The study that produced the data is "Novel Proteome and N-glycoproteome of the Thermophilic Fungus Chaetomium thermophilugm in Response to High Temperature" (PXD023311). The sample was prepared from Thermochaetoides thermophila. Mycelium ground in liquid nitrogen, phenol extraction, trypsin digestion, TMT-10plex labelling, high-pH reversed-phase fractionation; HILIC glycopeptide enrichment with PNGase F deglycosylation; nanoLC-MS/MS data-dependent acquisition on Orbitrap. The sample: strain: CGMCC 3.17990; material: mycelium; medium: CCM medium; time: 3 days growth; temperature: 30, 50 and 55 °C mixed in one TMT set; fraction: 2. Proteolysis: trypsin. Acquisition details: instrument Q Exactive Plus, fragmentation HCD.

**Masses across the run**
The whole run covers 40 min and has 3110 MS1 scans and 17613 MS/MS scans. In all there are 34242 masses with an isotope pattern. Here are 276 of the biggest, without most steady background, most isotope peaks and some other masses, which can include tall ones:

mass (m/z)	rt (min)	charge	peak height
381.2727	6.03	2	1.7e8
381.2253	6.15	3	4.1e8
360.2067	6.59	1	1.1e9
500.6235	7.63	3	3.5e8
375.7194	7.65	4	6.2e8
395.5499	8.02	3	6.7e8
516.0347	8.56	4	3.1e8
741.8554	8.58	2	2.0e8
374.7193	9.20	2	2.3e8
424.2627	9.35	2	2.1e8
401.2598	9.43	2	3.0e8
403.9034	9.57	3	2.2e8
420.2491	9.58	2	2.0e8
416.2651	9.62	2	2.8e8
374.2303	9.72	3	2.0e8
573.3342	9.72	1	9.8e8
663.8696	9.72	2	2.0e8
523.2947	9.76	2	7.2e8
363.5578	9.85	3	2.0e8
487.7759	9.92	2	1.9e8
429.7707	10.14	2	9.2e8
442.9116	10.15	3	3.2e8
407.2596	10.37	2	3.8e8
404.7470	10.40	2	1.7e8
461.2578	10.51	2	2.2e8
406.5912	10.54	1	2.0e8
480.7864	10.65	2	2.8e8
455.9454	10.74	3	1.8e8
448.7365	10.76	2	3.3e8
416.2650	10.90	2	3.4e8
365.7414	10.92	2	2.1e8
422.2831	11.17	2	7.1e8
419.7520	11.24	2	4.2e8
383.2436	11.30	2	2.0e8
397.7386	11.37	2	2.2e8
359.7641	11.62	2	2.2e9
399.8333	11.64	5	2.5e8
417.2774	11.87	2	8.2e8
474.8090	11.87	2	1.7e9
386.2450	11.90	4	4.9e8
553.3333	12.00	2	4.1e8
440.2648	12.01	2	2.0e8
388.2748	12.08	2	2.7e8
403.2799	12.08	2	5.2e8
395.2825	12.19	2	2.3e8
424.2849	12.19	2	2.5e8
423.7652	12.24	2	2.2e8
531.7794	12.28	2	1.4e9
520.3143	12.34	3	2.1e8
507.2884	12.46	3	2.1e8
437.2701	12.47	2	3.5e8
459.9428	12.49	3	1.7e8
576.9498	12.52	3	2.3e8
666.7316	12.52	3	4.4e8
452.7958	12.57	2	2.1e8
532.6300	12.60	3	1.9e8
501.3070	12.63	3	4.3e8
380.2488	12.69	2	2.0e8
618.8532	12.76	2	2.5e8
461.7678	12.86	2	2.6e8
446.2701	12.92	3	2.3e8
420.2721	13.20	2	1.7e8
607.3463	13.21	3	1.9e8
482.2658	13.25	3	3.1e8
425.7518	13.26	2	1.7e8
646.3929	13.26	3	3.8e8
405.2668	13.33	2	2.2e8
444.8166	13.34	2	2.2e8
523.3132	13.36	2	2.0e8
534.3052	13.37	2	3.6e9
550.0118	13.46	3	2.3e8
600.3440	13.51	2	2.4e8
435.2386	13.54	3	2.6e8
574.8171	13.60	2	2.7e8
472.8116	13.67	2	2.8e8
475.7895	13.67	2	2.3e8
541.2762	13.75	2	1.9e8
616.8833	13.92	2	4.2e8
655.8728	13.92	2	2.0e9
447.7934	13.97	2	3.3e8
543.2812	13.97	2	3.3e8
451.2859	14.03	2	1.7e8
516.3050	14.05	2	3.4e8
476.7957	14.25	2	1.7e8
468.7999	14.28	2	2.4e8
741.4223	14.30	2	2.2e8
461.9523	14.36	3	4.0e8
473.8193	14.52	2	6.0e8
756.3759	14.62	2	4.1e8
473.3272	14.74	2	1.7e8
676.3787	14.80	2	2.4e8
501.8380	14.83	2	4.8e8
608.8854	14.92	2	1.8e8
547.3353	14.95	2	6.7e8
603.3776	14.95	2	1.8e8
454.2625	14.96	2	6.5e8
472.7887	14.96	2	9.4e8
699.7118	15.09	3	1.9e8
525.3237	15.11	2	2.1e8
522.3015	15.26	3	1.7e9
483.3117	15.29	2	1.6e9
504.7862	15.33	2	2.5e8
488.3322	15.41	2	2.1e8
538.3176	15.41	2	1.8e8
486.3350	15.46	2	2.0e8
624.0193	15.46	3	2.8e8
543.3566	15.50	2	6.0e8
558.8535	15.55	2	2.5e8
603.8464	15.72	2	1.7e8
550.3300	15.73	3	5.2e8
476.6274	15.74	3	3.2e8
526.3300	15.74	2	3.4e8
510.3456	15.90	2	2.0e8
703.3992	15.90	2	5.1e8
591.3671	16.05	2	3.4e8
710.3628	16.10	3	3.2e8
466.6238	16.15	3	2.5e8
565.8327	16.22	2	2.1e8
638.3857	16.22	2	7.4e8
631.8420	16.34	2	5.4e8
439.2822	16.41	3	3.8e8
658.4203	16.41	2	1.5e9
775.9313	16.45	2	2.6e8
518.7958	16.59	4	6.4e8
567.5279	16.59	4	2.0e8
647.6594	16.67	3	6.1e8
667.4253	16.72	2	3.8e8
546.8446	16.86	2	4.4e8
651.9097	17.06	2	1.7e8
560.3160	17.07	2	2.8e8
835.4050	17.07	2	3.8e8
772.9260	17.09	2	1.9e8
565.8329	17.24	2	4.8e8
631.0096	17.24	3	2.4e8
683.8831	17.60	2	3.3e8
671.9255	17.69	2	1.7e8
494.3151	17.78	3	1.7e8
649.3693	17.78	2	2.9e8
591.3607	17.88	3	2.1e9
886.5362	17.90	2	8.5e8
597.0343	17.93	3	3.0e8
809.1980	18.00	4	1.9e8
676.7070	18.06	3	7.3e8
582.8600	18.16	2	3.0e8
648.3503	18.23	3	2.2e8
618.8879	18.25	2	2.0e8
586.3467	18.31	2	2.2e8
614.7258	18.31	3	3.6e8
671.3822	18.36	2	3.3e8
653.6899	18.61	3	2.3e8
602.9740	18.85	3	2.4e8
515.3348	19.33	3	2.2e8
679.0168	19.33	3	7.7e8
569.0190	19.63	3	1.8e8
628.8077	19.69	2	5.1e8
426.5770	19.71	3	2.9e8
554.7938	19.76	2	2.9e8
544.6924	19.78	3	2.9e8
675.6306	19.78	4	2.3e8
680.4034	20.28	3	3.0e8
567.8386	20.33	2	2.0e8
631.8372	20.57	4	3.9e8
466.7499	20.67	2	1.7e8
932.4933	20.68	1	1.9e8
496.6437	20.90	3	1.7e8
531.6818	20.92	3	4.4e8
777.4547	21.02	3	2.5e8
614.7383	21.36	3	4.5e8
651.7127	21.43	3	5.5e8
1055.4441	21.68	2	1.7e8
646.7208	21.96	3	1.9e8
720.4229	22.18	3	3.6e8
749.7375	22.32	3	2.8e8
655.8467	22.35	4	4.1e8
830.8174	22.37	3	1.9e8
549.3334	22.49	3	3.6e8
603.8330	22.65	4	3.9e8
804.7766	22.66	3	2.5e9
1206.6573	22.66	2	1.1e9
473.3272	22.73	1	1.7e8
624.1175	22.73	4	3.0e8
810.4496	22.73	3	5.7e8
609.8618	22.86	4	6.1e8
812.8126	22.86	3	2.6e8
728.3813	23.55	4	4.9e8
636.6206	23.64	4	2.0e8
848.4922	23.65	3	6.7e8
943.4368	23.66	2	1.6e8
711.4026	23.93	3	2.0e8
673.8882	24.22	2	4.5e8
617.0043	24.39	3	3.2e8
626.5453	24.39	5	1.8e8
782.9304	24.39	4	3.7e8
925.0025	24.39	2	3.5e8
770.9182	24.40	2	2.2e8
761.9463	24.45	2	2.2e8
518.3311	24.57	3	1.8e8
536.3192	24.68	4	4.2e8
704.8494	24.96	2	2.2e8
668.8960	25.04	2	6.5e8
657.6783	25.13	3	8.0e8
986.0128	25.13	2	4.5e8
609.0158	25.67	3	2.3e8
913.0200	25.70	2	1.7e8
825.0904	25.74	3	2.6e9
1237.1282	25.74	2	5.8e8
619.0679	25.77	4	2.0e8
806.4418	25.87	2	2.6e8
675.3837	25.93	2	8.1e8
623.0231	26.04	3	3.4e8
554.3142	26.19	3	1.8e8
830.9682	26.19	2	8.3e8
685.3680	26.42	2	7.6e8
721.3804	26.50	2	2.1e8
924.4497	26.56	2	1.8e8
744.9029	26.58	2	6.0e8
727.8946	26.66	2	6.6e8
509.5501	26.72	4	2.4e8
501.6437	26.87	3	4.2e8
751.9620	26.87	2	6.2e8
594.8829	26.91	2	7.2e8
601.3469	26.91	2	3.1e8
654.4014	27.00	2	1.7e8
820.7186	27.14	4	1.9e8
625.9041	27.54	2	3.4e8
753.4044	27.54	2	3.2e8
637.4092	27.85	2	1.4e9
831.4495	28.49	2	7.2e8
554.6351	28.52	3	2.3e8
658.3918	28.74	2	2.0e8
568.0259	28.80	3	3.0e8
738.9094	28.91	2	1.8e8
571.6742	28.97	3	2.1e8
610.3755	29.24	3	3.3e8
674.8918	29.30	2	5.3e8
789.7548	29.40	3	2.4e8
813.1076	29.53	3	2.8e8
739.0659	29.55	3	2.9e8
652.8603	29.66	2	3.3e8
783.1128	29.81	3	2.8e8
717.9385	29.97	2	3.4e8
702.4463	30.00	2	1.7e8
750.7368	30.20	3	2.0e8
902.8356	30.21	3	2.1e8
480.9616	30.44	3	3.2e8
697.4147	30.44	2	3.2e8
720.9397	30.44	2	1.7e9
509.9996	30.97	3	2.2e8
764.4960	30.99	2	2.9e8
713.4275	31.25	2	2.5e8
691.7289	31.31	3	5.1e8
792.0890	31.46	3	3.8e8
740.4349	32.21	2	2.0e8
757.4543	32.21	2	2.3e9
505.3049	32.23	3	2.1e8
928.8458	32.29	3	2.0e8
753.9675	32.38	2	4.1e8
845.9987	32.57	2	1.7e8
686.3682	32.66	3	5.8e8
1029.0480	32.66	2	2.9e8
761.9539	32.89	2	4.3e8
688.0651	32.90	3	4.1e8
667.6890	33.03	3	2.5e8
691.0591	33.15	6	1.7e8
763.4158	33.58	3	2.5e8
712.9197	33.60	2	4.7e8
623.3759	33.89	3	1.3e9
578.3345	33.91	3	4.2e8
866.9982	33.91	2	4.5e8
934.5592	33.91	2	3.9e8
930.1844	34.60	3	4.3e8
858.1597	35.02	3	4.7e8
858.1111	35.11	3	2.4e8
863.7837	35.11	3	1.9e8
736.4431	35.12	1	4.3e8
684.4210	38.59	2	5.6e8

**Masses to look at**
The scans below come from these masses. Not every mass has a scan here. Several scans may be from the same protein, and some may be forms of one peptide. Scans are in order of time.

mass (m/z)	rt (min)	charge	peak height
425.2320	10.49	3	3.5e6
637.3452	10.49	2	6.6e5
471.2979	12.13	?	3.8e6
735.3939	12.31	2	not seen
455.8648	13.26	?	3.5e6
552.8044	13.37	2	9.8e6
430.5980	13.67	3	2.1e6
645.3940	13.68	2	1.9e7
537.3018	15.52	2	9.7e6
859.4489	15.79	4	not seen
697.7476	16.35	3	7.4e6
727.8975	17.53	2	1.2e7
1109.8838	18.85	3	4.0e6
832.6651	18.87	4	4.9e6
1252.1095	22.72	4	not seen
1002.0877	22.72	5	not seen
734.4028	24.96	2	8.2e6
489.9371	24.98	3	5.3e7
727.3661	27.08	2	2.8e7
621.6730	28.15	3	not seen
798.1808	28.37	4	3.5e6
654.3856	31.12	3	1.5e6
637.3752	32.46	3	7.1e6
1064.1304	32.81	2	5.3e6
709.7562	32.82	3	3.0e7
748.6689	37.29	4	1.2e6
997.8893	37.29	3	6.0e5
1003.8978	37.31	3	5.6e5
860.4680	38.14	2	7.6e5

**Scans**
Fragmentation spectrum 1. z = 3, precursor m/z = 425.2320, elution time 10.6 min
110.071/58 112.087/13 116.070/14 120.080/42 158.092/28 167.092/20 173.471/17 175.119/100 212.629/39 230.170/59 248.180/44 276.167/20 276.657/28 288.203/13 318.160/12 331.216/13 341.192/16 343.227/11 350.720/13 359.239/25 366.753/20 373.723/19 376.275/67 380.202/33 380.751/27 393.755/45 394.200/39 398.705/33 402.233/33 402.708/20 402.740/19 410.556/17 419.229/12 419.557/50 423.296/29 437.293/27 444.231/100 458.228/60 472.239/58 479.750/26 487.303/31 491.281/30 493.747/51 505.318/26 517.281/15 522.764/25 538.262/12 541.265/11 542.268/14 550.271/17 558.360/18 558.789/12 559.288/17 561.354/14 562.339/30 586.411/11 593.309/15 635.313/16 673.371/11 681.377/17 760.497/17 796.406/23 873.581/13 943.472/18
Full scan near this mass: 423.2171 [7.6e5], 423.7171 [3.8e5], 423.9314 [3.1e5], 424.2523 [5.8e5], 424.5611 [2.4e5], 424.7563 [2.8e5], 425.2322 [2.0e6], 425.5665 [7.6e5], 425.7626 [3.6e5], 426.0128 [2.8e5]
Top hit: (+229.16)-TFDH(+57.02)QALR
Confidence: probable
Not ruled out: nothing close
Peak annotations: 110.07 -> H immonium, 112.09 -> R-NH3 immonium, 120.08 -> F immonium, 158.09 -> y1-NH3, 175.12 -> y1, 230.17 -> tag ion, 288.20 -> y2, 331.22 -> b1, 341.19 -> y5(2+), 359.24 -> y3, 394.20 -> b4(2+), 398.71 -> y6(2+), 419.23 -> parent-H2O(3+), 419.56 -> parent-NH3(3+), 458.23 -> b5(2+), 472.24 -> y7(2+), 487.30 -> y4, 493.75 -> b6(2+), 593.31 -> b3, 681.38 -> y5, 796.41 -> y6, 943.47 -> y7

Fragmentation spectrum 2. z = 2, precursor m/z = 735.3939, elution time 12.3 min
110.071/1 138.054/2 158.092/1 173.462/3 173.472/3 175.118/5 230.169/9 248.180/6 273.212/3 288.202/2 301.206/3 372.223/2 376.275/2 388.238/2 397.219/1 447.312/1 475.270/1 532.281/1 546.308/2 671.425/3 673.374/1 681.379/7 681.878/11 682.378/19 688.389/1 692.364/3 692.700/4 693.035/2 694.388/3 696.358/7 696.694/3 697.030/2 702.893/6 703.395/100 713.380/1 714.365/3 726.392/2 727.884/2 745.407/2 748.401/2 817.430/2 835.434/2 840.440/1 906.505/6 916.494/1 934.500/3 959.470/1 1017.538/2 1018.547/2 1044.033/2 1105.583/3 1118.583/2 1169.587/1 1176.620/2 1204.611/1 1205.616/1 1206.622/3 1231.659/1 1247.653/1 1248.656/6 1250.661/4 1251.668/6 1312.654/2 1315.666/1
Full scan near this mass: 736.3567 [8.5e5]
Top hit: (+229.16)-ASSATTSVM(+15.99)TLR
Confidence: probable
Not ruled out: nothing close
Peak annotations: 158.09 -> y1-NH3, 175.12 -> y1, 230.17 -> tag ion, 273.21 -> a1, 288.20 -> y2, 301.21 -> b1, 372.22 -> y3-NH3, 388.24 -> b2, 475.27 -> b3, 546.31 -> b4, 703.40 -> parent-CH4SO(2+), 726.39 -> parent-H2O(2+), 748.40 -> b6, 817.43 -> b7-H2O, 835.43 -> b7, 906.51 -> a8, 916.49 -> b8-H2O, 934.50 -> b8, 1017.54 -> b9-CH4SO, 1018.55 -> y10-CH4SO, 1105.58 -> y11-CH4SO, 1118.58 -> b10-CH4SO, 1169.59 -> y11

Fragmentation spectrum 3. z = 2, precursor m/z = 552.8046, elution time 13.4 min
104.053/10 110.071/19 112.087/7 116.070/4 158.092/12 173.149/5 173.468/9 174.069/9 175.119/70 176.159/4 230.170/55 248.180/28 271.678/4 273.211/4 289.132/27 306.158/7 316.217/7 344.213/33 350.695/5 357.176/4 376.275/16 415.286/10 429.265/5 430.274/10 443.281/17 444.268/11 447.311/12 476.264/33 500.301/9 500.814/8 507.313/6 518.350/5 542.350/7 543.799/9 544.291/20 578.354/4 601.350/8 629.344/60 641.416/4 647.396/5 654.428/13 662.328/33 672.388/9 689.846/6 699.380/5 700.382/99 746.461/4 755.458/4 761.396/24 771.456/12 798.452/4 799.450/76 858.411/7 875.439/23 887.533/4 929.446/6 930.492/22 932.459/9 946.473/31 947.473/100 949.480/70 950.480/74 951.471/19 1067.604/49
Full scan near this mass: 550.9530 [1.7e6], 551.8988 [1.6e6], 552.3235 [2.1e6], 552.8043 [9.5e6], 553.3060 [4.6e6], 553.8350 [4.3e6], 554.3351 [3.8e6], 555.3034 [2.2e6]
Top hit: (+229.16)-NVGEAVMR
Confidence: secure
Not ruled out: nothing close
Peak annotations: 104.05 -> M immonium, 112.09 -> R-NH3 immonium, 158.09 -> y1-NH3, 175.12 -> y1, 230.17 -> tag ion, 289.13 -> y2-NH3, 306.16 -> y2, 316.22 -> a1, 344.21 -> b1, 357.18 -> int VGEA, 415.29 -> a2, 443.28 -> b2, 476.26 -> y4, 500.30 -> b3, 543.80 -> parent-H2O(2+), 544.29 -> parent-NH3(2+), 601.35 -> a4, 629.34 -> b4, 662.33 -> y6, 672.39 -> a5, 700.38 -> b5, 761.40 -> y7, 771.46 -> a6, 799.45 -> b6, 930.49 -> b7

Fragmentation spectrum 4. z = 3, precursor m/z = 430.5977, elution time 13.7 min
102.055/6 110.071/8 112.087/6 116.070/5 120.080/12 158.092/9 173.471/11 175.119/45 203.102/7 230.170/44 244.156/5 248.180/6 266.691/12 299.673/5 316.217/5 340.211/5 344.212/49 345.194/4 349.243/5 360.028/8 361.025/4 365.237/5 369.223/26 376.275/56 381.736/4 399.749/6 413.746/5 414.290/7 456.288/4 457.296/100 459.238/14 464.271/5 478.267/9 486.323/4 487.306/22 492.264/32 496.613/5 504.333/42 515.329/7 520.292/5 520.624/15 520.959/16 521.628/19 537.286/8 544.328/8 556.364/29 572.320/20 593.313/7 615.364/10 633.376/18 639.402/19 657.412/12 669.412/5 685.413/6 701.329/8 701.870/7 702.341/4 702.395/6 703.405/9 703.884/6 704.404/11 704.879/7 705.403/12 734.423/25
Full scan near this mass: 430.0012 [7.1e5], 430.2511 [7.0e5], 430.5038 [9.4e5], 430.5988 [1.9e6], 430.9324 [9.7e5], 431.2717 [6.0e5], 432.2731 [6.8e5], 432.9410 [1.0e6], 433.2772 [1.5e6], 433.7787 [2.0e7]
Top hit: (+229.16)-NIVTEQK(+229.16)
Confidence: probable
Not ruled out: nothing close
Peak annotations: 102.06 -> E immonium, 230.17 -> tag ion, 244.16 -> y2-NH3(2+), 316.22 -> a1, 344.21 -> b1, 376.28 -> y1, 457.30 -> b2, 486.32 -> y2-H2O, 487.31 -> y2-NH3, 504.33 -> y2, 556.36 -> b3, 615.36 -> y3-H2O, 633.38 -> y3, 639.40 -> b4-H2O, 657.41 -> b4, 734.42 -> y4

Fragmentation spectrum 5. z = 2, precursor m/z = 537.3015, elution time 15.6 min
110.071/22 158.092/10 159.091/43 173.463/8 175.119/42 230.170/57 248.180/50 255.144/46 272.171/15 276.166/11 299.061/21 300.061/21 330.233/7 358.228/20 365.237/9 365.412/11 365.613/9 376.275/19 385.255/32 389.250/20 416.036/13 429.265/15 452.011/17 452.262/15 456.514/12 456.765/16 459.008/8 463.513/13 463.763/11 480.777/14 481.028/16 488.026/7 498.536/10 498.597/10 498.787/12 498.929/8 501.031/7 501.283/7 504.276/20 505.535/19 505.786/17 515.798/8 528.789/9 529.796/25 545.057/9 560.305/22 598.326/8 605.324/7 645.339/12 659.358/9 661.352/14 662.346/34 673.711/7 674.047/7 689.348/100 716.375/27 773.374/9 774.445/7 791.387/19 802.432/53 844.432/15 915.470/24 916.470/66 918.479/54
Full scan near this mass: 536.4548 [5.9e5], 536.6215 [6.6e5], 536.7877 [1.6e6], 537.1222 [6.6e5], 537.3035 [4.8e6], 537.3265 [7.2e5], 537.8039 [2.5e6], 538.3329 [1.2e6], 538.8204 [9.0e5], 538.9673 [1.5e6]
Top hit: (+229.16)-QAMELPR
Confidence: secure
Not ruled out: nothing close
Peak annotations: 158.09 -> y1-NH3, 175.12 -> y1, 230.17 -> tag ion, 255.14 -> y2-NH3, 272.17 -> y2, 330.23 -> a1, 358.23 -> b1, 385.26 -> y3, 429.27 -> b2, 528.79 -> parent-NH3(2+), 560.31 -> b3, 645.34 -> y5, 661.35 -> a4, 689.35 -> b4, 716.38 -> y6, 802.43 -> b5

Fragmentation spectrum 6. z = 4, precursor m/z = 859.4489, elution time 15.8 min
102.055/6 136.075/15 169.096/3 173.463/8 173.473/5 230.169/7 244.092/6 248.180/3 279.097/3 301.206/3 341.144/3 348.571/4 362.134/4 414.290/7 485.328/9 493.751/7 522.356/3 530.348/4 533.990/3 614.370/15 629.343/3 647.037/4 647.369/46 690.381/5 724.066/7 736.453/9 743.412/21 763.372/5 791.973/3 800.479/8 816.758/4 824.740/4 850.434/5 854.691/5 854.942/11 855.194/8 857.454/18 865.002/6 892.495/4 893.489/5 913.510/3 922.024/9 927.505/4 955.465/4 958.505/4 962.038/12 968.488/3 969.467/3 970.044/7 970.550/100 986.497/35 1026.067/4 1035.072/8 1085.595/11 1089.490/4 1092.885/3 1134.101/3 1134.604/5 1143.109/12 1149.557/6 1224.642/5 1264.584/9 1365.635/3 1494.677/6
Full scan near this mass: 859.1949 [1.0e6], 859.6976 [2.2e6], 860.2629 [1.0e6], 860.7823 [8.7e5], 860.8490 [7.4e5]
Top hit: (+229.16)-ALAEENEYDTEPNEQGEIEK(+229.16)RPGK(+229.16) as its M+1 isotope
Confidence: secure
Not ruled out: nothing close
Peak annotations: 102.06 -> E immonium, 136.08 -> Y immonium, 230.17 -> tag ion, 244.09 -> int EN, 279.10 -> int YD, 301.21 -> b1, 341.14 -> int EPN, 348.57 -> y5(3+), 414.29 -> b2, 485.33 -> b3, 522.36 -> y5(2+), 530.35 -> y3, 533.99 -> y10(3+), 614.37 -> b4, 647.37 -> y13(3+), 690.38 -> y14(3+), 724.07 -> y15(3+), 736.45 -> y9(2+), 743.41 -> b5, 791.97 -> y10-NH3(2+), 800.48 -> y10(2+), 816.76 -> y17(3+), 854.69 -> parent-H2O(4+), 854.94 -> parent-NH3(4+), 855.19 -> parent-NH3(4+)+i, 857.45 -> b6, 865.00 -> y11(2+), 913.51 -> y12-NH3(2+), 922.02 -> y12(2+), 958.51 -> a7, 962.04 -> y13-NH3(2+), 968.49 -> b7-H2O, 969.47 -> b7-NH3, 970.55 -> y13(2+), 986.50 -> b7, 1026.07 -> y14-H2O(2+), 1035.07 -> y14(2+), 1085.60 -> y15(2+), 1134.10 -> y16-H2O(2+), 1134.60 -> y16-NH3(2+), 1143.11 -> y16(2+), 1149.56 -> b8, 1224.64 -> y17(2+), 1264.58 -> b9, 1365.64 -> b10, 1494.68 -> b11

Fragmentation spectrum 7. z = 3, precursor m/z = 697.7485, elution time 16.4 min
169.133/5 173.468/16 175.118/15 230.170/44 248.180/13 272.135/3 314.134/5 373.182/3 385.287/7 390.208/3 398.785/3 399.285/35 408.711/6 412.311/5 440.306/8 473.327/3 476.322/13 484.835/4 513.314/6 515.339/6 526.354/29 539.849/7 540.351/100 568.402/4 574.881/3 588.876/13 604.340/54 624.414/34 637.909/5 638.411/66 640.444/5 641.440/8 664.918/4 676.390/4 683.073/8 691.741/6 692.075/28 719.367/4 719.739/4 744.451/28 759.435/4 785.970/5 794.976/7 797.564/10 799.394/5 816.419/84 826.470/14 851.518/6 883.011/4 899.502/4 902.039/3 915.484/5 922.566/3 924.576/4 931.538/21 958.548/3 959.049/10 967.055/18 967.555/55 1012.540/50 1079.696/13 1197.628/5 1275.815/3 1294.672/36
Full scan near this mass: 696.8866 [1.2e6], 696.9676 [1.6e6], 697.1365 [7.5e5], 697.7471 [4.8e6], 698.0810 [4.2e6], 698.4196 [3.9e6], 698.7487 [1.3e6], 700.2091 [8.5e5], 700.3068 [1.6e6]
Top hit: (+229.16)-PIK(+229.16)PGQPVPDTITNR
Confidence: secure
Not ruled out: nothing close
Peak annotations: 175.12 -> y1, 230.17 -> tag ion, 272.14 -> y2-NH3, 314.13 -> int PDT, 373.18 -> y3-NH3, 390.21 -> y3, 399.29 -> b3(2+), 408.71 -> y7(2+), 412.31 -> a2, 440.31 -> b2, 476.32 -> b5(2+), 540.35 -> b6(2+), 568.40 -> int IK(+229.16)P, 588.88 -> b7(2+), 604.34 -> y5, 638.41 -> b8(2+), 691.74 -> parent-H2O(3+), 692.08 -> parent-NH3(3+), 719.37 -> y6, 744.45 -> b10(2+), 785.97 -> b11-H2O(2+), 794.98 -> b11(2+), 797.56 -> b3, 799.39 -> y7-NH3, 816.42 -> y7, 826.47 -> y13(2+), 851.52 -> b12(2+), 883.01 -> y14(2+), 902.04 -> b13(2+), 915.48 -> y8, 1012.54 -> y9, 1079.70 -> b6, 1197.63 -> y11, 1275.82 -> b8, 1294.67 -> y12

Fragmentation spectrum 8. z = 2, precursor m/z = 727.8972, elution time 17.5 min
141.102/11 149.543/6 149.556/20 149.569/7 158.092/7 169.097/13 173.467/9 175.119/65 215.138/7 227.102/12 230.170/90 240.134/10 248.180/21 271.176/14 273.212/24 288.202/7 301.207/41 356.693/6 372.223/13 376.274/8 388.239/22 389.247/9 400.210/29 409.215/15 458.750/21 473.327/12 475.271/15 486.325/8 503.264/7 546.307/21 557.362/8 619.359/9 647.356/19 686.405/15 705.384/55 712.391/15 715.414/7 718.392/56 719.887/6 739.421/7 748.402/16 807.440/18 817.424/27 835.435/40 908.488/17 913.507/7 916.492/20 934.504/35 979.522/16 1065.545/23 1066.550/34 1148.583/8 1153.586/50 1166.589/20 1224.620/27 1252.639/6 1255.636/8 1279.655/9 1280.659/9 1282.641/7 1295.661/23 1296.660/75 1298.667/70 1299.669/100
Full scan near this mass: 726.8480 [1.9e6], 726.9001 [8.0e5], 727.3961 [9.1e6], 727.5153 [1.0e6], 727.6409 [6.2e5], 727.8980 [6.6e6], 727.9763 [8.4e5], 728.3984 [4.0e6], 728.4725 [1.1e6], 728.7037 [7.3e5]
Top hit: (+229.16)-ASSATTSVMTLR as its M+1 isotope
Confidence: secure
Not ruled out: nothing close
Peak annotations: 158.09 -> y1-NH3, 175.12 -> y1, 215.14 -> int TL, 230.17 -> tag ion, 271.18 -> y2-NH3, 273.21 -> a1, 288.20 -> y2, 301.21 -> b1, 372.22 -> y3-NH3, 388.24 -> b2, 389.25 -> y3, 475.27 -> b3, 503.26 -> y4-NH3, 546.31 -> b4, 619.36 -> y5, 647.36 -> b5, 718.39 -> parent-H2O(2+), 748.40 -> b6, 807.44 -> y7, 817.42 -> b7-H2O, 835.44 -> b7, 908.49 -> y8, 916.49 -> b8-H2O, 934.50 -> b8, 979.52 -> y9, 1065.55 -> b9, 1066.55 -> y10, 1148.58 -> b10-H2O, 1153.59 -> y11, 1166.59 -> b10

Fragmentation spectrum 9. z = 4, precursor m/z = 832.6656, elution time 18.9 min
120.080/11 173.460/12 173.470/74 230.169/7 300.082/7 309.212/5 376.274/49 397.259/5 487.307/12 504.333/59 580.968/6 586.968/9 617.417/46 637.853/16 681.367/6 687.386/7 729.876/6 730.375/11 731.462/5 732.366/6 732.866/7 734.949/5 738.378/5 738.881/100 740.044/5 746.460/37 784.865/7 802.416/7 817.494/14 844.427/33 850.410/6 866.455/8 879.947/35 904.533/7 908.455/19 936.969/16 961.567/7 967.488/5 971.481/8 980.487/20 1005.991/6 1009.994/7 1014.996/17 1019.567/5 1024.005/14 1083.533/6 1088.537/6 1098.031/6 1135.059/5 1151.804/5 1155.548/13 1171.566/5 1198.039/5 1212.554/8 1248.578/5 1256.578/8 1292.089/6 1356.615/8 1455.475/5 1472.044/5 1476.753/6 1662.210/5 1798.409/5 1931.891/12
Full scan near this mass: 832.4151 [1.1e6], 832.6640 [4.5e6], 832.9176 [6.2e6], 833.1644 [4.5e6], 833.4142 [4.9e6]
Top hit: (+229.16)-IQTDDK(+229.16)DSDPNAGGSSFDDSAELQK(+229.16)
Confidence: secure
Not ruled out: nothing close
Peak annotations: 120.08 -> F immonium, 230.17 -> tag ion, 309.21 -> y3(2+), 376.27 -> y1, 487.31 -> y2-NH3, 504.33 -> y2, 617.42 -> y3, 637.85 -> b7(2+), 681.37 -> b8(2+), 687.39 -> b4, 729.88 -> b9-H2O(2+), 730.38 -> b9-NH3(2+), 738.88 -> b9(2+), 746.46 -> y4, 802.42 -> b5, 817.49 -> y5, 844.43 -> b11(2+), 879.95 -> b12(2+), 904.53 -> y6, 908.46 -> b13(2+), 936.97 -> b14(2+), 971.48 -> b15-H2O(2+), 980.49 -> b15(2+), 1015.00 -> b16-H2O(2+), 1024.01 -> b16(2+), 1088.54 -> b17-H2O(2+), 1212.55 -> b19(2+), 1476.75 -> b9

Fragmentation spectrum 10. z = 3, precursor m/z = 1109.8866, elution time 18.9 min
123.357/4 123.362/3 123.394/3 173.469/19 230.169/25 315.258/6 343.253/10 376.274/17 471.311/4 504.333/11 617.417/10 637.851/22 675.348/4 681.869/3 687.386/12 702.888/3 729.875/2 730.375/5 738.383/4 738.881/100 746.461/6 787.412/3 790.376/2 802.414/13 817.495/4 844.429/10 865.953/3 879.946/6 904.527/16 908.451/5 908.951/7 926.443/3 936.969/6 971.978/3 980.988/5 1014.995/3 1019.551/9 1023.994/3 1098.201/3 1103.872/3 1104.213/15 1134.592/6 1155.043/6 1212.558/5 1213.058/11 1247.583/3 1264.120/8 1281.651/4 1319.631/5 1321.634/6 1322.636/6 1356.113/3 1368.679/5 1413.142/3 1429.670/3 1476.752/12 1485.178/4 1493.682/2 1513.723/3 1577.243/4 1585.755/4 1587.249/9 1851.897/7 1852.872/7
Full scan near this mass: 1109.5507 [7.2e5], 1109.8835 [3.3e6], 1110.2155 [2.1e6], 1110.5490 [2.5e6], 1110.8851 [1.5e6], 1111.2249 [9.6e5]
The same neutral mass as scan 9, in a different charge state and at about the same time. Recurring here: scan 9's b16(2+), b19(2+), y1, y2, y3, y4, y5 and y6.
Top hit: (+229.16)-IQTDDK(+229.16)DSDPNAGGSSFDDSAELQK(+229.16)
Confidence: secure
Not ruled out: nothing close
Peak annotations: 230.17 -> tag ion, 315.26 -> a1, 343.25 -> b1, 376.27 -> y1, 471.31 -> b2, 504.33 -> y2, 617.42 -> y3, 637.85 -> b7(2+), 675.35 -> int DK(+229.16)DS, 687.39 -> b4, 729.88 -> b9-H2O(2+), 738.88 -> b9(2+), 746.46 -> y4, 787.41 -> b10(2+), 802.41 -> b5, 817.50 -> y5, 844.43 -> b11(2+), 879.95 -> b12(2+), 904.53 -> y6, 908.45 -> b13(2+), 908.95 -> b13(2+)+i, 926.44 -> y16(2+), 936.97 -> b14(2+), 971.98 -> b15-NH3(2+), 1015.00 -> b16-H2O(2+), 1019.55 -> y7, 1023.99 -> b16(2+), 1103.87 -> parent-H2O(3+), 1104.21 -> parent-NH3(3+), 1155.04 -> b18(2+), 1212.56 -> b19(2+), 1213.06 -> b19(2+)+i, 1281.65 -> y9, 1356.11 -> b22(2+), 1368.68 -> y10, 1476.75 -> b9, 1851.90 -> y16

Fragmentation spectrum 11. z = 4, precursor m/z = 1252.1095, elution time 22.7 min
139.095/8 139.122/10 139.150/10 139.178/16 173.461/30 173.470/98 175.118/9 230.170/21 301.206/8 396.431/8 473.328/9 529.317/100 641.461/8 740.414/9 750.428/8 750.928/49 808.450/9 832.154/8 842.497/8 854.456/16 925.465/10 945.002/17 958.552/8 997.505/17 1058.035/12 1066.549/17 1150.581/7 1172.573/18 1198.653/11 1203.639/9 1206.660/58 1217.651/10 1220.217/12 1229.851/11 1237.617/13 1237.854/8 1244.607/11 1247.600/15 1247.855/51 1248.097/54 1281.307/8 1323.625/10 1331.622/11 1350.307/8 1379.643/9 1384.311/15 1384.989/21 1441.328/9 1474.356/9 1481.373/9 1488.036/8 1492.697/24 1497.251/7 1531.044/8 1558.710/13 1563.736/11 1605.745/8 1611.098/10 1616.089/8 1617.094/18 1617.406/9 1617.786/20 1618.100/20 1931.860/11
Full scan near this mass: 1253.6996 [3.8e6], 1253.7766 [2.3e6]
Top hit: (+229.16)-ALDPNNPSSSQQSSQEDK(+229.16)C(+57.02)EPDQDC(+57.02)IDAIK(+229.16)ENEAVIER as its M+1 isotope
Confidence: probable
Not ruled out: nothing close
Peak annotations: 175.12 -> y1, 230.17 -> tag ion, 301.21 -> b1, 529.32 -> b3, 740.41 -> b5, 750.93 -> y11(2+), 808.45 -> y12(2+), 854.46 -> b6, 945.00 -> y14(2+), 997.51 -> y21(3+), 1058.04 -> y16-NH3(2+), 1066.55 -> y16(2+), 1172.57 -> y18(2+), 1247.60 -> parent-NH3(4+), 1247.86 -> parent-NH3(4+)+i, 1248.10 -> parent-NH3(4+)+2i, 1323.63 -> b11-NH3, 1379.64 -> b21(2+), 1384.31 -> y32(3+), 1492.70 -> y35(3+), 1531.04 -> y36(3+), 1558.71 -> b24(2+), 1617.79 -> y23(2+)

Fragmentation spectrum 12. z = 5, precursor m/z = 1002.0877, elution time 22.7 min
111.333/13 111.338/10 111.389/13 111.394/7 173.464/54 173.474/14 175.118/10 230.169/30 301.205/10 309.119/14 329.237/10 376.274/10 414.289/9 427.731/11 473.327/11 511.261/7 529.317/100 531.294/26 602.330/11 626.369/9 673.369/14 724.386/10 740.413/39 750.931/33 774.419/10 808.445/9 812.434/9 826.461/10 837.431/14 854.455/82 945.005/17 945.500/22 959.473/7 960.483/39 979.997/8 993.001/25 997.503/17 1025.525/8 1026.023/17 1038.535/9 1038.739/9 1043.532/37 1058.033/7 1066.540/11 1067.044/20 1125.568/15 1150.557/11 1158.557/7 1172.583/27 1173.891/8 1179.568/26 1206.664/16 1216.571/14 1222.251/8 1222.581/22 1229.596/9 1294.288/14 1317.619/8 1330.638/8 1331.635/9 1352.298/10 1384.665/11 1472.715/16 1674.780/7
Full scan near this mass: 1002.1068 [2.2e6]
Top hit: (+229.16)-ALDPNNPSSSQQSSQEDK(+229.16)C(+57.02)EPDQDC(+57.02)IDAIK(+229.16)ENEAVIER as its M+2 isotope
Confidence: probable
Not ruled out: nothing close
Peak annotations: 175.12 -> y1, 230.17 -> tag ion, 301.21 -> b1, 414.29 -> b2, 529.32 -> b3, 602.33 -> int EDK(+229.16), 626.37 -> b4, 740.41 -> b5, 750.93 -> y11(2+), 808.45 -> y12(2+), 826.46 -> a6, 837.43 -> b6-NH3, 854.46 -> b6, 945.01 -> y14(2+), 945.50 -> y14(2+)+i, 959.47 -> y8, 960.48 -> y8+i, 997.50 -> y21(3+), 1038.54 -> b8, 1058.03 -> y16-NH3(2+), 1066.54 -> y16(2+), 1067.04 -> y16(2+)+i, 1125.57 -> b9, 1150.56 -> y25(3+), 1172.58 -> y18(2+), 1179.57 -> y26(3+), 1222.25 -> y27(3+), 1222.58 -> y27(3+)+i

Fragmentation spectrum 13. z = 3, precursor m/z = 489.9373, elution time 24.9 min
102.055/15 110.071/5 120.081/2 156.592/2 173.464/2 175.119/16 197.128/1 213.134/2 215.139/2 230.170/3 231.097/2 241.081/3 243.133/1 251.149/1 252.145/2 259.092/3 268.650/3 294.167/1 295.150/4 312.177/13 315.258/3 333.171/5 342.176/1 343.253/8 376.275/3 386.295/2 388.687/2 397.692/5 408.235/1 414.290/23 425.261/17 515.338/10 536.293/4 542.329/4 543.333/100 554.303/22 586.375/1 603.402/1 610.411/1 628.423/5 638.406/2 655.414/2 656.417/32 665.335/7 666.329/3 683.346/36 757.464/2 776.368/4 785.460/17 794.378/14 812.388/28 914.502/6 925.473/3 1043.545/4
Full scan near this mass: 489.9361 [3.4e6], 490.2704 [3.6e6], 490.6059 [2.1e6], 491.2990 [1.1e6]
Top hit: (+229.16)-LAEIEEELHR
Confidence: secure
Not ruled out: nothing close
Peak annotations: 102.06 -> E immonium, 110.07 -> H immonium, 156.59 -> y2(2+), 175.12 -> y1, 213.13 -> y3(2+), 215.14 -> int EI-CO, 230.17 -> tag ion, 231.10 -> int EE-CO, 241.08 -> int EE-H2O, 243.13 -> int EI, 251.15 -> int LH, 259.09 -> int EE, 268.65 -> y4-H2O(2+), 294.17 -> y2-H2O, 295.15 -> y2-NH3, 312.18 -> y2, 315.26 -> a1, 333.17 -> y5-H2O(2+), 342.18 -> y5(2+), 343.25 -> b1, 386.30 -> a2, 397.69 -> y6-H2O(2+), 408.24 -> y3-NH3, 414.29 -> b2, 425.26 -> y3, 515.34 -> a3, 536.29 -> y4-H2O, 543.33 -> b3, 554.30 -> y4, 628.42 -> a4, 638.41 -> b4-H2O, 656.42 -> b4, 665.34 -> y5-H2O, 683.35 -> y5, 757.46 -> a5, 785.46 -> b5, 794.38 -> y6-H2O, 812.39 -> y6, 914.50 -> b6, 925.47 -> y7, 1043.55 -> b7

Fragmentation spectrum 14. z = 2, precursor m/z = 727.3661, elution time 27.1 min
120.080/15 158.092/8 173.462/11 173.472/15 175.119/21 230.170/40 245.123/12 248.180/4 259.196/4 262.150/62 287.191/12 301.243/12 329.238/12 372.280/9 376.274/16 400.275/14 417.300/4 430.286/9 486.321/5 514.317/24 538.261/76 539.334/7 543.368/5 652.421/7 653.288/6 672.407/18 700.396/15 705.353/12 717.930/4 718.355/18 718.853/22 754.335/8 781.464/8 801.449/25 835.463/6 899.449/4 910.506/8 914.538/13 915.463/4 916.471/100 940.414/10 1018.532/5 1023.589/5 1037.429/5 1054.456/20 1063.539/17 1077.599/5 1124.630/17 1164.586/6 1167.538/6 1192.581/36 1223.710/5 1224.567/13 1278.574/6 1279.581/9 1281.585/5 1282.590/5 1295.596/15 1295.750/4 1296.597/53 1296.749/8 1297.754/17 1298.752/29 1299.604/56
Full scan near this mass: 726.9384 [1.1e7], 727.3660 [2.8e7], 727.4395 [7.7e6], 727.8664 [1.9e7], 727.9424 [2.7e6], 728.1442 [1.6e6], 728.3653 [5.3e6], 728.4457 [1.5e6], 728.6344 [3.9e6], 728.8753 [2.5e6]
Top hit: (+229.16)-GLNWTDFESR
Confidence: secure
Not ruled out: nothing close
Peak annotations: 120.08 -> F immonium, 158.09 -> y1-NH3, 175.12 -> y1, 230.17 -> tag ion, 245.12 -> y2-NH3, 259.20 -> a1, 262.15 -> y2, 287.19 -> b1, 372.28 -> a2, 400.28 -> b2, 486.32 -> a3, 514.32 -> b3, 538.26 -> y4, 653.29 -> y5, 700.40 -> b4, 718.36 -> parent-H2O(2+), 718.85 -> parent-NH3(2+), 754.34 -> y6, 801.45 -> b5, 899.45 -> b6-NH3, 916.47 -> b6, 940.41 -> y7, 1037.43 -> y8-NH3, 1054.46 -> y8, 1063.54 -> b7, 1164.59 -> a8, 1167.54 -> y9, 1192.58 -> b8
Probably mixed in: (+229.16)-VTLEELYK(+229.16), charge 2, m/z 726.94; its peaks: 376.27 -> y1, 430.29 -> b2, 539.33 -> y2, 543.37 -> b3, 652.42 -> y3, 672.41 -> b4, 781.46 -> y4, 910.51 -> y5, 914.54 -> b6, 1023.59 -> y6, 1077.60 -> b7, 1124.63 -> y7

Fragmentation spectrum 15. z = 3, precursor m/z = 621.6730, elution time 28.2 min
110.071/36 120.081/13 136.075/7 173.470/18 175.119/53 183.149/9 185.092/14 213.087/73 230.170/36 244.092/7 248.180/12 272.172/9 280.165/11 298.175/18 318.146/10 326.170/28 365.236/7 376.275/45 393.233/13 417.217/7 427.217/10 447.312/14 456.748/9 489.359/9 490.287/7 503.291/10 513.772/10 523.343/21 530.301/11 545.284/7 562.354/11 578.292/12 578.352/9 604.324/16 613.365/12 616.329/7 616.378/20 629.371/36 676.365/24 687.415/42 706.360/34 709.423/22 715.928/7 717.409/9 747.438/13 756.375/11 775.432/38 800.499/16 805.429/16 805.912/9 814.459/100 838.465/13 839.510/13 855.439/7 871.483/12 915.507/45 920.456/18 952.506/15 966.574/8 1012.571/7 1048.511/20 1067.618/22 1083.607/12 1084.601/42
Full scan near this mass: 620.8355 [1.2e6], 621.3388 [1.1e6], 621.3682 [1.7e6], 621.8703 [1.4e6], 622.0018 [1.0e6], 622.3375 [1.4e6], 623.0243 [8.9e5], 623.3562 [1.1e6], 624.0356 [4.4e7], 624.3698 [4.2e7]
Top hit: (+229.16)-YPWVHNQWFK(+229.16)
Confidence: secure
Not ruled out: nothing close
Peak annotations: 110.07 -> H immonium, 120.08 -> F immonium, 136.08 -> Y immonium, 230.17 -> tag ion, 365.24 -> a1, 376.28 -> y1, 393.23 -> b1, 456.75 -> b5(2+), 490.29 -> b2, 513.77 -> b6(2+), 523.34 -> y2, 676.37 -> b3, 709.42 -> y3, 747.44 -> a4, 775.43 -> b4

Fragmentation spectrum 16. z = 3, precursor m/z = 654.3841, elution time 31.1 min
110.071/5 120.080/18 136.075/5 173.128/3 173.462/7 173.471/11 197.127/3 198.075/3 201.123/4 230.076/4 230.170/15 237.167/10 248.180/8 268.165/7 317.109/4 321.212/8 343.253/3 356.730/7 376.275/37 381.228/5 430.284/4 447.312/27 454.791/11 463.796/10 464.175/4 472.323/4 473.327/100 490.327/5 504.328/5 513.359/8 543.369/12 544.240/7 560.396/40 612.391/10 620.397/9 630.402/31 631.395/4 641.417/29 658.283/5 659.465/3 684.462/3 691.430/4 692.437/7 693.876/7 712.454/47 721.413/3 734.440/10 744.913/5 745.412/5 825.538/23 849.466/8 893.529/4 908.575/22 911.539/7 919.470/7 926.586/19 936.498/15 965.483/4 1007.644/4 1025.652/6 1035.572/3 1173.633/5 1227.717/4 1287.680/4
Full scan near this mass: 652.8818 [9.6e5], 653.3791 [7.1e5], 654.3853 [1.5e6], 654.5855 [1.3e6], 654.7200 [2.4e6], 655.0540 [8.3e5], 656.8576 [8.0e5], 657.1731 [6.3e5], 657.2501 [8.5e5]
Top hit: (+229.16)-LGLQALTVSN(+0.98)NFPK(+229.16)
Confidence: probable
Not ruled out: nothing close
Peak annotations: 120.08 -> F immonium, 173.13 -> int TV-CO, 201.12 -> int TV, 230.08 -> int N(+0.98)N, 230.17 -> tag ion, 237.17 -> y2(2+), 317.11 -> int SN(+0.98)N, 343.25 -> b1, 376.28 -> y1, 464.18 -> int SN(+0.98)NF, 473.33 -> y2, 513.36 -> b3, 620.40 -> y3, 641.42 -> b4, 684.46 -> a5, 712.45 -> b5, 734.44 -> y4, 825.54 -> b6, 849.47 -> y5, 908.58 -> b7-H2O, 919.47 -> y6-NH3, 926.59 -> b7, 936.50 -> y6, 1007.64 -> b8-H2O, 1025.65 -> b8, 1035.57 -> y7, 1227.72 -> b10

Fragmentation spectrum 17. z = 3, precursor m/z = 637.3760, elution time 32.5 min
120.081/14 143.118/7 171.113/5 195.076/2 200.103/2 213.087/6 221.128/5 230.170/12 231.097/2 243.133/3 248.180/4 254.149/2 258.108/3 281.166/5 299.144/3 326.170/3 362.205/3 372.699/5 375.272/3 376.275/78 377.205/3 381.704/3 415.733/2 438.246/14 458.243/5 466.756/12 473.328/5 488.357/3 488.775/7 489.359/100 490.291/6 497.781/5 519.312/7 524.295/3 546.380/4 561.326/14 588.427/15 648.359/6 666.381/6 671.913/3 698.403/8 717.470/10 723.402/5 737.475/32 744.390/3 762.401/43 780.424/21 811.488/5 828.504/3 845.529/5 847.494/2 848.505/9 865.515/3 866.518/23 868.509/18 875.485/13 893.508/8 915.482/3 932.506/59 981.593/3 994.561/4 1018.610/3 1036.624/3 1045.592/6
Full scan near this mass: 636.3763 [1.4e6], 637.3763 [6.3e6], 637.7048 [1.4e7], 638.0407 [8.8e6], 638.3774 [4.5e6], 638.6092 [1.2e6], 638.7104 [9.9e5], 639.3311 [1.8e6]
Top hit: (+229.16)-AAFFGGLTAQEVLK(+229.16)
Confidence: secure
Not ruled out: nothing close
Peak annotations: 120.08 -> F immonium, 143.12 -> int GL-CO, 171.11 -> int GL, 200.10 -> int AQ, 230.17 -> tag ion, 258.11 -> int QE, 376.28 -> y1, 489.36 -> y2, 519.31 -> b3, 588.43 -> y3, 666.38 -> b4, 717.47 -> y4, 723.40 -> b5, 780.42 -> b6, 828.50 -> y5-NH3, 845.53 -> y5, 865.52 -> a7, 893.51 -> b7, 994.56 -> b8

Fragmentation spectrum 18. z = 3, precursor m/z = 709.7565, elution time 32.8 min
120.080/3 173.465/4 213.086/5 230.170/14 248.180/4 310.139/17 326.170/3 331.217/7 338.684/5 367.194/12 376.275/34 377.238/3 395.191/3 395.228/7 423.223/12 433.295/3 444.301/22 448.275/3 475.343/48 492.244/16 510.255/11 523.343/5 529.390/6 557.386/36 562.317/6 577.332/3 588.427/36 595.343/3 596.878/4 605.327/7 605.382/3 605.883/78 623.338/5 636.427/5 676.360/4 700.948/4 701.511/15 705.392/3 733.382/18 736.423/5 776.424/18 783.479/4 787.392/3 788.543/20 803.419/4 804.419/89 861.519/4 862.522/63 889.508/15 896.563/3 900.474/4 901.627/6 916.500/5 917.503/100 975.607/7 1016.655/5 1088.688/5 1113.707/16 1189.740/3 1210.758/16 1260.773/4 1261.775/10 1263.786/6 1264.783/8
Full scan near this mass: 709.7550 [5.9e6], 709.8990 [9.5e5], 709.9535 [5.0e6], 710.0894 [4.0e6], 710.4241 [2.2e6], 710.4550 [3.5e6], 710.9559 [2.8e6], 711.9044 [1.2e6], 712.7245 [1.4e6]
Top hit: (+229.16)-FANNGALPPDLSLIVK(+229.16)
Confidence: secure
Not ruled out: nothing close
Peak annotations: 120.08 -> F immonium, 213.09 -> int PD, 230.17 -> tag ion, 310.14 -> int PPD, 326.17 -> int PDL, 376.28 -> y1, 377.24 -> b1, 423.22 -> int LPPD, 448.28 -> b2, 475.34 -> y2, 510.26 -> int PPDLS, 562.32 -> b3, 588.43 -> y3, 596.88 -> y9-H2O(2+), 605.88 -> y9(2+), 623.34 -> int PPDLSL, 676.36 -> b4, 701.51 -> y4, 705.39 -> a5, 733.38 -> b5, 776.42 -> a6, 783.48 -> y13(2+), 787.39 -> b6-NH3, 788.54 -> y5, 804.42 -> b6, 889.51 -> a7, 900.47 -> b7-NH3, 901.63 -> y6, 917.50 -> b7, 1016.66 -> y7, 1113.71 -> y8, 1210.76 -> y9

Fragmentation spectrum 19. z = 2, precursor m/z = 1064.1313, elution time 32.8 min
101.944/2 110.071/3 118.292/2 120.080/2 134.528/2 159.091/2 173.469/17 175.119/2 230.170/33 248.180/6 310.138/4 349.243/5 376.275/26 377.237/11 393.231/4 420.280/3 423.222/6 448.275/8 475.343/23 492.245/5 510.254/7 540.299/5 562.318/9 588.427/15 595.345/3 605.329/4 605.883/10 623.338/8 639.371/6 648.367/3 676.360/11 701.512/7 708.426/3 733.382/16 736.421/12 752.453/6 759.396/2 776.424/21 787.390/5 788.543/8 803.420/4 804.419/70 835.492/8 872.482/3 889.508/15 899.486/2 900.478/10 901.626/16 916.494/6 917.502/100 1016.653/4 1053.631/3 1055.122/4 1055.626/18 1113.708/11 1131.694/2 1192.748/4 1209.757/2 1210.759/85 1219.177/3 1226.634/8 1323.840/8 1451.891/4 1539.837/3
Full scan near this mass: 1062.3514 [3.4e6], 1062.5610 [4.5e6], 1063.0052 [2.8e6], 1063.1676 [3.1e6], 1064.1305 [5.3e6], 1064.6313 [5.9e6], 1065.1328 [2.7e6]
Same neutral mass as scan 18, at another charge and at about the same time. Shared peaks include that scan's y3, y4, y5, y6, y7, y8, y9 and y9(2+).
Top hit: (+229.16)-FANNGALPPDLSLIVK(+229.16)
Confidence: secure
Not ruled out: nothing close
Peak annotations: 120.08 -> F immonium, 230.17 -> tag ion, 310.14 -> int PPD, 349.24 -> a1, 376.28 -> y1, 377.24 -> b1, 420.28 -> a2, 423.22 -> int LPPD, 448.28 -> b2, 475.34 -> y2, 510.25 -> int PPDLS, 562.32 -> b3, 588.43 -> y3, 605.88 -> y9(2+), 623.34 -> int PPDLSL, 639.37 -> int PDLSLI, 648.37 -> a4, 676.36 -> b4, 701.51 -> y4, 733.38 -> b5, 776.42 -> a6, 787.39 -> b6-NH3, 788.54 -> y5, 804.42 -> b6, 889.51 -> a7, 899.49 -> b7-H2O, 900.48 -> b7-NH3, 901.63 -> y6, 917.50 -> b7, 1016.65 -> y7, 1055.12 -> parent-H2O(2+), 1055.63 -> parent-NH3(2+), 1113.71 -> y8, 1192.75 -> y9-H2O, 1210.76 -> y9, 1226.63 -> b10, 1323.84 -> y10, 1451.89 -> y12, 1539.84 -> b13

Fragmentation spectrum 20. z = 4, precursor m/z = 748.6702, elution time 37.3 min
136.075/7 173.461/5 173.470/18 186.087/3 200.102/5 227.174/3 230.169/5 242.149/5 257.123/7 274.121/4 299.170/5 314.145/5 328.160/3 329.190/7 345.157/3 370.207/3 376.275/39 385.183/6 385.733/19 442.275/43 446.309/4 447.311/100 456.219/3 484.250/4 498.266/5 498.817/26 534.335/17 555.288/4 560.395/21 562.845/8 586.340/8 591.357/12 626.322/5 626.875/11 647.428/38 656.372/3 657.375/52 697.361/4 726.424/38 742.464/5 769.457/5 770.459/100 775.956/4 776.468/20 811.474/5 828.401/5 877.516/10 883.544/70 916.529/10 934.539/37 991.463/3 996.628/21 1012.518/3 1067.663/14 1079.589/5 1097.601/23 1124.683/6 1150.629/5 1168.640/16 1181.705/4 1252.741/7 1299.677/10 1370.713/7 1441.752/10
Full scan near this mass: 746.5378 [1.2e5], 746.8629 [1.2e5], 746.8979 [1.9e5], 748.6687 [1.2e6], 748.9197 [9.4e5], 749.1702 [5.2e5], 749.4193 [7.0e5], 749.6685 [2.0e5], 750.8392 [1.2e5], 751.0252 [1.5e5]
Top hit: (+229.16)-VGAEAIILAGGAQAVAAMAYGTESIAK(+229.16)
Confidence: secure
Not ruled out: nothing close
Peak annotations: 136.08 -> Y immonium, 186.09 -> int AGG, 200.10 -> int AQ, 227.17 -> int II, 230.17 -> tag ion, 242.15 -> int LAG, 257.12 -> int GAQ, 274.12 -> int AAM, 299.17 -> int QAV, 314.15 -> int GGAQ, 328.16 -> int GAQA, 345.16 -> int AAMA, 370.21 -> int AQAV, 376.28 -> y1, 447.31 -> y2, 560.40 -> y3, 586.34 -> b4, 647.43 -> y4, 657.38 -> b5, 742.46 -> a6, 770.46 -> b6, 776.47 -> y5, 877.52 -> y6, 883.54 -> b7, 916.53 -> y7-H2O, 934.54 -> y7, 996.63 -> b8, 1067.66 -> b9, 1079.59 -> y8-H2O, 1097.60 -> y8, 1124.68 -> b10, 1150.63 -> y9-H2O, 1168.64 -> y9, 1181.71 -> b11, 1252.74 -> b12, 1299.68 -> y10, 1370.71 -> y11, 1441.75 -> y12

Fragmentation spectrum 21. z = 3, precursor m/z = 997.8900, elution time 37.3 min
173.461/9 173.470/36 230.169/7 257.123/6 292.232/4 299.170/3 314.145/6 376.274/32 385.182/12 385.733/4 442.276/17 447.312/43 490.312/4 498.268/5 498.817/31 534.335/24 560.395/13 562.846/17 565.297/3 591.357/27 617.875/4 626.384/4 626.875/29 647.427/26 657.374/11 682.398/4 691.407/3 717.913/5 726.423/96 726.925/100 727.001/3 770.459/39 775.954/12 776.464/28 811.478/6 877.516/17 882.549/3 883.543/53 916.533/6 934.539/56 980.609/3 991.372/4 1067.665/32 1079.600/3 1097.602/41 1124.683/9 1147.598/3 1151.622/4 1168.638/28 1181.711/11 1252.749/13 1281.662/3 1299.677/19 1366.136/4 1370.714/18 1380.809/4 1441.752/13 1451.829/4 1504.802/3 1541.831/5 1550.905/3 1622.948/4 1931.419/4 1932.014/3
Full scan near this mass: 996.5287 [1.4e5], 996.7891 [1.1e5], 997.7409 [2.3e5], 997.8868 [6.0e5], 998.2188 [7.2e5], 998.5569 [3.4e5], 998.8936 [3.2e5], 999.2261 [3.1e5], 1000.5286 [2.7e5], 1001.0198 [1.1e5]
The same neutral mass as scan 20, at another charge and at about the same time. Recurring here: scan 20's y5, y6, y7, y8, y9, y10, y11 and y12.
Top hit: (+229.16)-VGAEAIILAGGAQAVAAMAYGTESIAK(+229.16)
Confidence: secure
Not ruled out: nothing close
Peak annotations: 230.17 -> tag ion, 257.12 -> int GAQ, 299.17 -> int QAV, 314.15 -> int GGAQ, 376.27 -> y1, 447.31 -> y2, 560.40 -> y3, 647.43 -> y4, 657.37 -> b5, 770.46 -> b6, 776.46 -> y5, 877.52 -> y6, 883.54 -> b7, 916.53 -> y7-H2O, 934.54 -> y7, 1067.67 -> b9, 1079.60 -> y8-H2O, 1097.60 -> y8, 1124.68 -> b10, 1151.62 -> y9-NH3, 1168.64 -> y9, 1181.71 -> b11, 1252.75 -> b12, 1281.66 -> y10-H2O, 1299.68 -> y10, 1370.71 -> y11, 1380.81 -> b13, 1441.75 -> y12, 1451.83 -> b14, 1550.91 -> b15

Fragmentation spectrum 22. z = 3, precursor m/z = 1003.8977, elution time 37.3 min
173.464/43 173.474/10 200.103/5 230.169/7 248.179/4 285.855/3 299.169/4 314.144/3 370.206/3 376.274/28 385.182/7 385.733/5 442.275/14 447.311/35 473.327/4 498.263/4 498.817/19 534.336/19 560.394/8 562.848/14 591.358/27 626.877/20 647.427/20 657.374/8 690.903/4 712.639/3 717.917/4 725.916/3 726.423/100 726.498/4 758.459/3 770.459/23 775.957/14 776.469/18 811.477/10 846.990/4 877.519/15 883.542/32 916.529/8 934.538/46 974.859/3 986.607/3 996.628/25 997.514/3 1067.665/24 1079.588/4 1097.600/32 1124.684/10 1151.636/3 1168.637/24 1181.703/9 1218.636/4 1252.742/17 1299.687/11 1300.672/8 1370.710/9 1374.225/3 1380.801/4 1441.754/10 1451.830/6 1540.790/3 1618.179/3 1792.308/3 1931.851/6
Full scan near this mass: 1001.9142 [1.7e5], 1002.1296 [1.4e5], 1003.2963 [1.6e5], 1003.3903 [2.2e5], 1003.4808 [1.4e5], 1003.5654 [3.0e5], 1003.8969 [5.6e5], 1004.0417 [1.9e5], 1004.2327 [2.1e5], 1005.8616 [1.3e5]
Top hit: (+229.16)-VGAEAIILAGGAQAVAAM(+15.99)AYGTESIAK(+229.16) as its M+2 isotope
Confidence: probable
Not ruled out: nothing close
Peak annotations: 200.10 -> int AQ, 230.17 -> tag ion, 299.17 -> int QAV, 314.14 -> int GGAQ, 370.21 -> int AQAV, 376.27 -> y1, 447.31 -> y2, 560.39 -> y3, 647.43 -> y4, 657.37 -> b5, 758.46 -> y5-H2O, 770.46 -> b6, 776.47 -> y5, 877.52 -> y6, 883.54 -> b7, 916.53 -> y7-H2O, 934.54 -> y7, 996.63 -> b8, 997.51 -> y19-H2O(2+), 1067.67 -> b9, 1079.59 -> y8-H2O, 1097.60 -> y8, 1124.68 -> b10, 1168.64 -> y9, 1181.70 -> b11, 1252.74 -> b12, 1380.80 -> b13, 1451.83 -> b14

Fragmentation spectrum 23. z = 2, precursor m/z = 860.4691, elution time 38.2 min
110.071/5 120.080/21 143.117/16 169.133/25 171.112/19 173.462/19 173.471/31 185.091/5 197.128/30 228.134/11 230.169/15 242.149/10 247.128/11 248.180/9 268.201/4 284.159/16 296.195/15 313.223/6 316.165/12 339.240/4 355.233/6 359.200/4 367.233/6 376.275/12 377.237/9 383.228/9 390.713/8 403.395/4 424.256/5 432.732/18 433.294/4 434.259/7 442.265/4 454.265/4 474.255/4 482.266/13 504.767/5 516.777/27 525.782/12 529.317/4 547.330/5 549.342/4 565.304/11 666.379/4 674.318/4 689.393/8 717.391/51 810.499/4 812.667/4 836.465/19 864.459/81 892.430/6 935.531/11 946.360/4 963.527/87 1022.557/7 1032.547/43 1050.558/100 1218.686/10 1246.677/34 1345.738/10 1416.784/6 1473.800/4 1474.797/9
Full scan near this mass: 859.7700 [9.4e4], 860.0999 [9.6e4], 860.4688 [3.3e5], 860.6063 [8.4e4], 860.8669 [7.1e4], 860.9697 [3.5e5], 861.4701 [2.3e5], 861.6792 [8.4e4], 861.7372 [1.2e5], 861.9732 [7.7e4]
Top hit: (+229.16)-FGPWFVSPVVAGLD
Confidence: secure
Not ruled out: nothing close
Peak annotations: 120.08 -> F immonium, 143.12 -> int VA-CO, 169.13 -> int PV-CO, 171.11 -> int VA, 185.09 -> int SP, 197.13 -> int PV, 228.13 -> int VAG, 230.17 -> tag ion, 242.15 -> int AGL, 247.13 -> y2, 284.16 -> int VSP, 296.20 -> int PVV, 367.23 -> int PVVA, 377.24 -> b1, 383.23 -> int VSPV, 424.26 -> int PVVAG, 434.26 -> b2, 474.26 -> y5, 689.39 -> a4, 717.39 -> b4, 836.47 -> a5, 864.46 -> b5, 935.53 -> a6, 963.53 -> b6, 1022.56 -> a7, 1032.55 -> b7-H2O, 1050.56 -> b7, 1218.69 -> a9, 1246.68 -> b9, 1345.74 -> b10, 1416.78 -> b11, 1473.80 -> b12

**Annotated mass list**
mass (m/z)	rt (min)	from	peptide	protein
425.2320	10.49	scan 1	(+229.16)-TFDH(+57.02)QALR	quinol--cytochrome-c reductase (G0SES2)
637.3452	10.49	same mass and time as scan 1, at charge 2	(+229.16)-TFDH(+57.02)QALR	quinol--cytochrome-c reductase (G0SES2)
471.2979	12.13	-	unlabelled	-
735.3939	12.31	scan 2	(+229.16)-ASSATTSVM(+15.99)TLR	YTM1
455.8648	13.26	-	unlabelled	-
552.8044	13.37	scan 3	(+229.16)-NVGEAVMR	Histidine biosynthesis trifunctional protein (G0SF38)
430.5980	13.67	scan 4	(+229.16)-NIVTEQK(+229.16)	YTM1
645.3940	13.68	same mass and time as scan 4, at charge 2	(+229.16)-NIVTEQK(+229.16)	YTM1
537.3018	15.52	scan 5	(+229.16)-QAMELPR	Histidine biosynthesis trifunctional protein (G0SF38)
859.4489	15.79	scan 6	(+229.16)-ALAEENEYDTEPNEQGEIEK(+229.16)RPGK(+229.16) as its M+1 isotope	quinol--cytochrome-c reductase (G0SES2)
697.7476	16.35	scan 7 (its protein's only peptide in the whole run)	(+229.16)-PIK(+229.16)PGQPVPDTITNR	Lariat debranching enzyme C-terminal domain-containing protein (G0RYE6) (rests on one peptide)
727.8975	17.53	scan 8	(+229.16)-ASSATTSVMTLR as its M+1 isotope	YTM1
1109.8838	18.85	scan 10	(+229.16)-IQTDDK(+229.16)DSDPNAGGSSFDDSAELQK(+229.16)	peptidylprolyl isomerase (G0S447)
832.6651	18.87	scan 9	(+229.16)-IQTDDK(+229.16)DSDPNAGGSSFDDSAELQK(+229.16)	peptidylprolyl isomerase (G0S447)
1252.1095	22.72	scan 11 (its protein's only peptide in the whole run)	(+229.16)-ALDPNNPSSSQQSSQEDK(+229.16)C(+57.02)EPDQDC(+57.02)IDAIK(+229.16)ENEAVIER as its M+1 isotope	Uncharacterized protein (G0SEY5) (rests on one peptide)
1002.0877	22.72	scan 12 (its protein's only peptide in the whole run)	(+229.16)-ALDPNNPSSSQQSSQEDK(+229.16)C(+57.02)EPDQDC(+57.02)IDAIK(+229.16)ENEAVIER as its M+2 isotope	Uncharacterized protein (G0SEY5) (rests on one peptide)
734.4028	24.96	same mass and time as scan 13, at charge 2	(+229.16)-LAEIEEELHR	Histidine biosynthesis trifunctional protein (G0SF38)
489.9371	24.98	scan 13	(+229.16)-LAEIEEELHR	Histidine biosynthesis trifunctional protein (G0SF38)
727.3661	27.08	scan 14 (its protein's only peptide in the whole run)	(+229.16)-GLNWTDFESR	Uncharacterized protein (G0SEY5) (rests on one peptide)
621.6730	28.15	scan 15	(+229.16)-YPWVHNQWFK(+229.16)	quinol--cytochrome-c reductase (G0SES2)
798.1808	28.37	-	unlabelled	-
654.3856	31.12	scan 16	(+229.16)-LGLQALTVSN(+0.98)NFPK(+229.16)	Proteasome subunit beta (G0SBN3)
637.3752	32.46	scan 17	(+229.16)-AAFFGGLTAQEVLK(+229.16)	peptidylprolyl isomerase (G0S447)
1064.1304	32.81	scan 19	(+229.16)-FANNGALPPDLSLIVK(+229.16)	quinol--cytochrome-c reductase (G0SES2)
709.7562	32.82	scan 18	(+229.16)-FANNGALPPDLSLIVK(+229.16)	quinol--cytochrome-c reductase (G0SES2)
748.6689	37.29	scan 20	(+229.16)-VGAEAIILAGGAQAVAAMAYGTESIAK(+229.16)	Histidine biosynthesis trifunctional protein (G0SF38)
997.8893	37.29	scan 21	(+229.16)-VGAEAIILAGGAQAVAAMAYGTESIAK(+229.16)	Histidine biosynthesis trifunctional protein (G0SF38)
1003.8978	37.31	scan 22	(+229.16)-VGAEAIILAGGAQAVAAM(+15.99)AYGTESIAK(+229.16) as its M+2 isotope	Histidine biosynthesis trifunctional protein (G0SF38)
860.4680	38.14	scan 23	(+229.16)-FGPWFVSPVVAGLD	Proteasome subunit beta (G0SBN3)

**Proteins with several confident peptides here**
- Scans 1, 6, 15, 18 and 19: 4 peptides of quinol--cytochrome-c reductase (CTHT_0059510, G0SES2, Chaetomium thermophilum). These scans cover residues 84-101, 137-160 and 177-192 of its 324 residues.
- Scans 2, 4 and 8: 2 peptides of Ribosome biogenesis protein YTM1 (YTM1, G0SFB5, Chaetomium thermophilum). These scans cover residues 374-385 and 489-495 of its 495 residues.
- Scans 3, 5, 13, 20, 21 and 22: 4 peptides of Histidine biosynthesis trifunctional protein (CTHT_0060690, G0SF38, Chaetomium thermophilum). These scans cover residues 609-635, 714-730 and 838-845 of its 869 residues.
- Scans 9, 10 and 17: 2 peptides of peptidylprolyl isomerase (CTHT_0030680, G0S447, Chaetomium thermophilum). These scans cover residues 519-532 and 929-953 of its 1181 residues.
- Scans 11, 12 and 14: 2 peptides of Uncharacterized protein (CTHT_0060140, G0SEY5, Chaetomium thermophilum). These scans cover residues 56-93 and 109-118 of its 235 residues.
- Scans 16 and 23: 2 peptides of Proteasome subunit beta (CTHT_0054190, G0SBN3, Chaetomium thermophilum). These scans cover residues 29-42 and 101-114 of its 206 residues.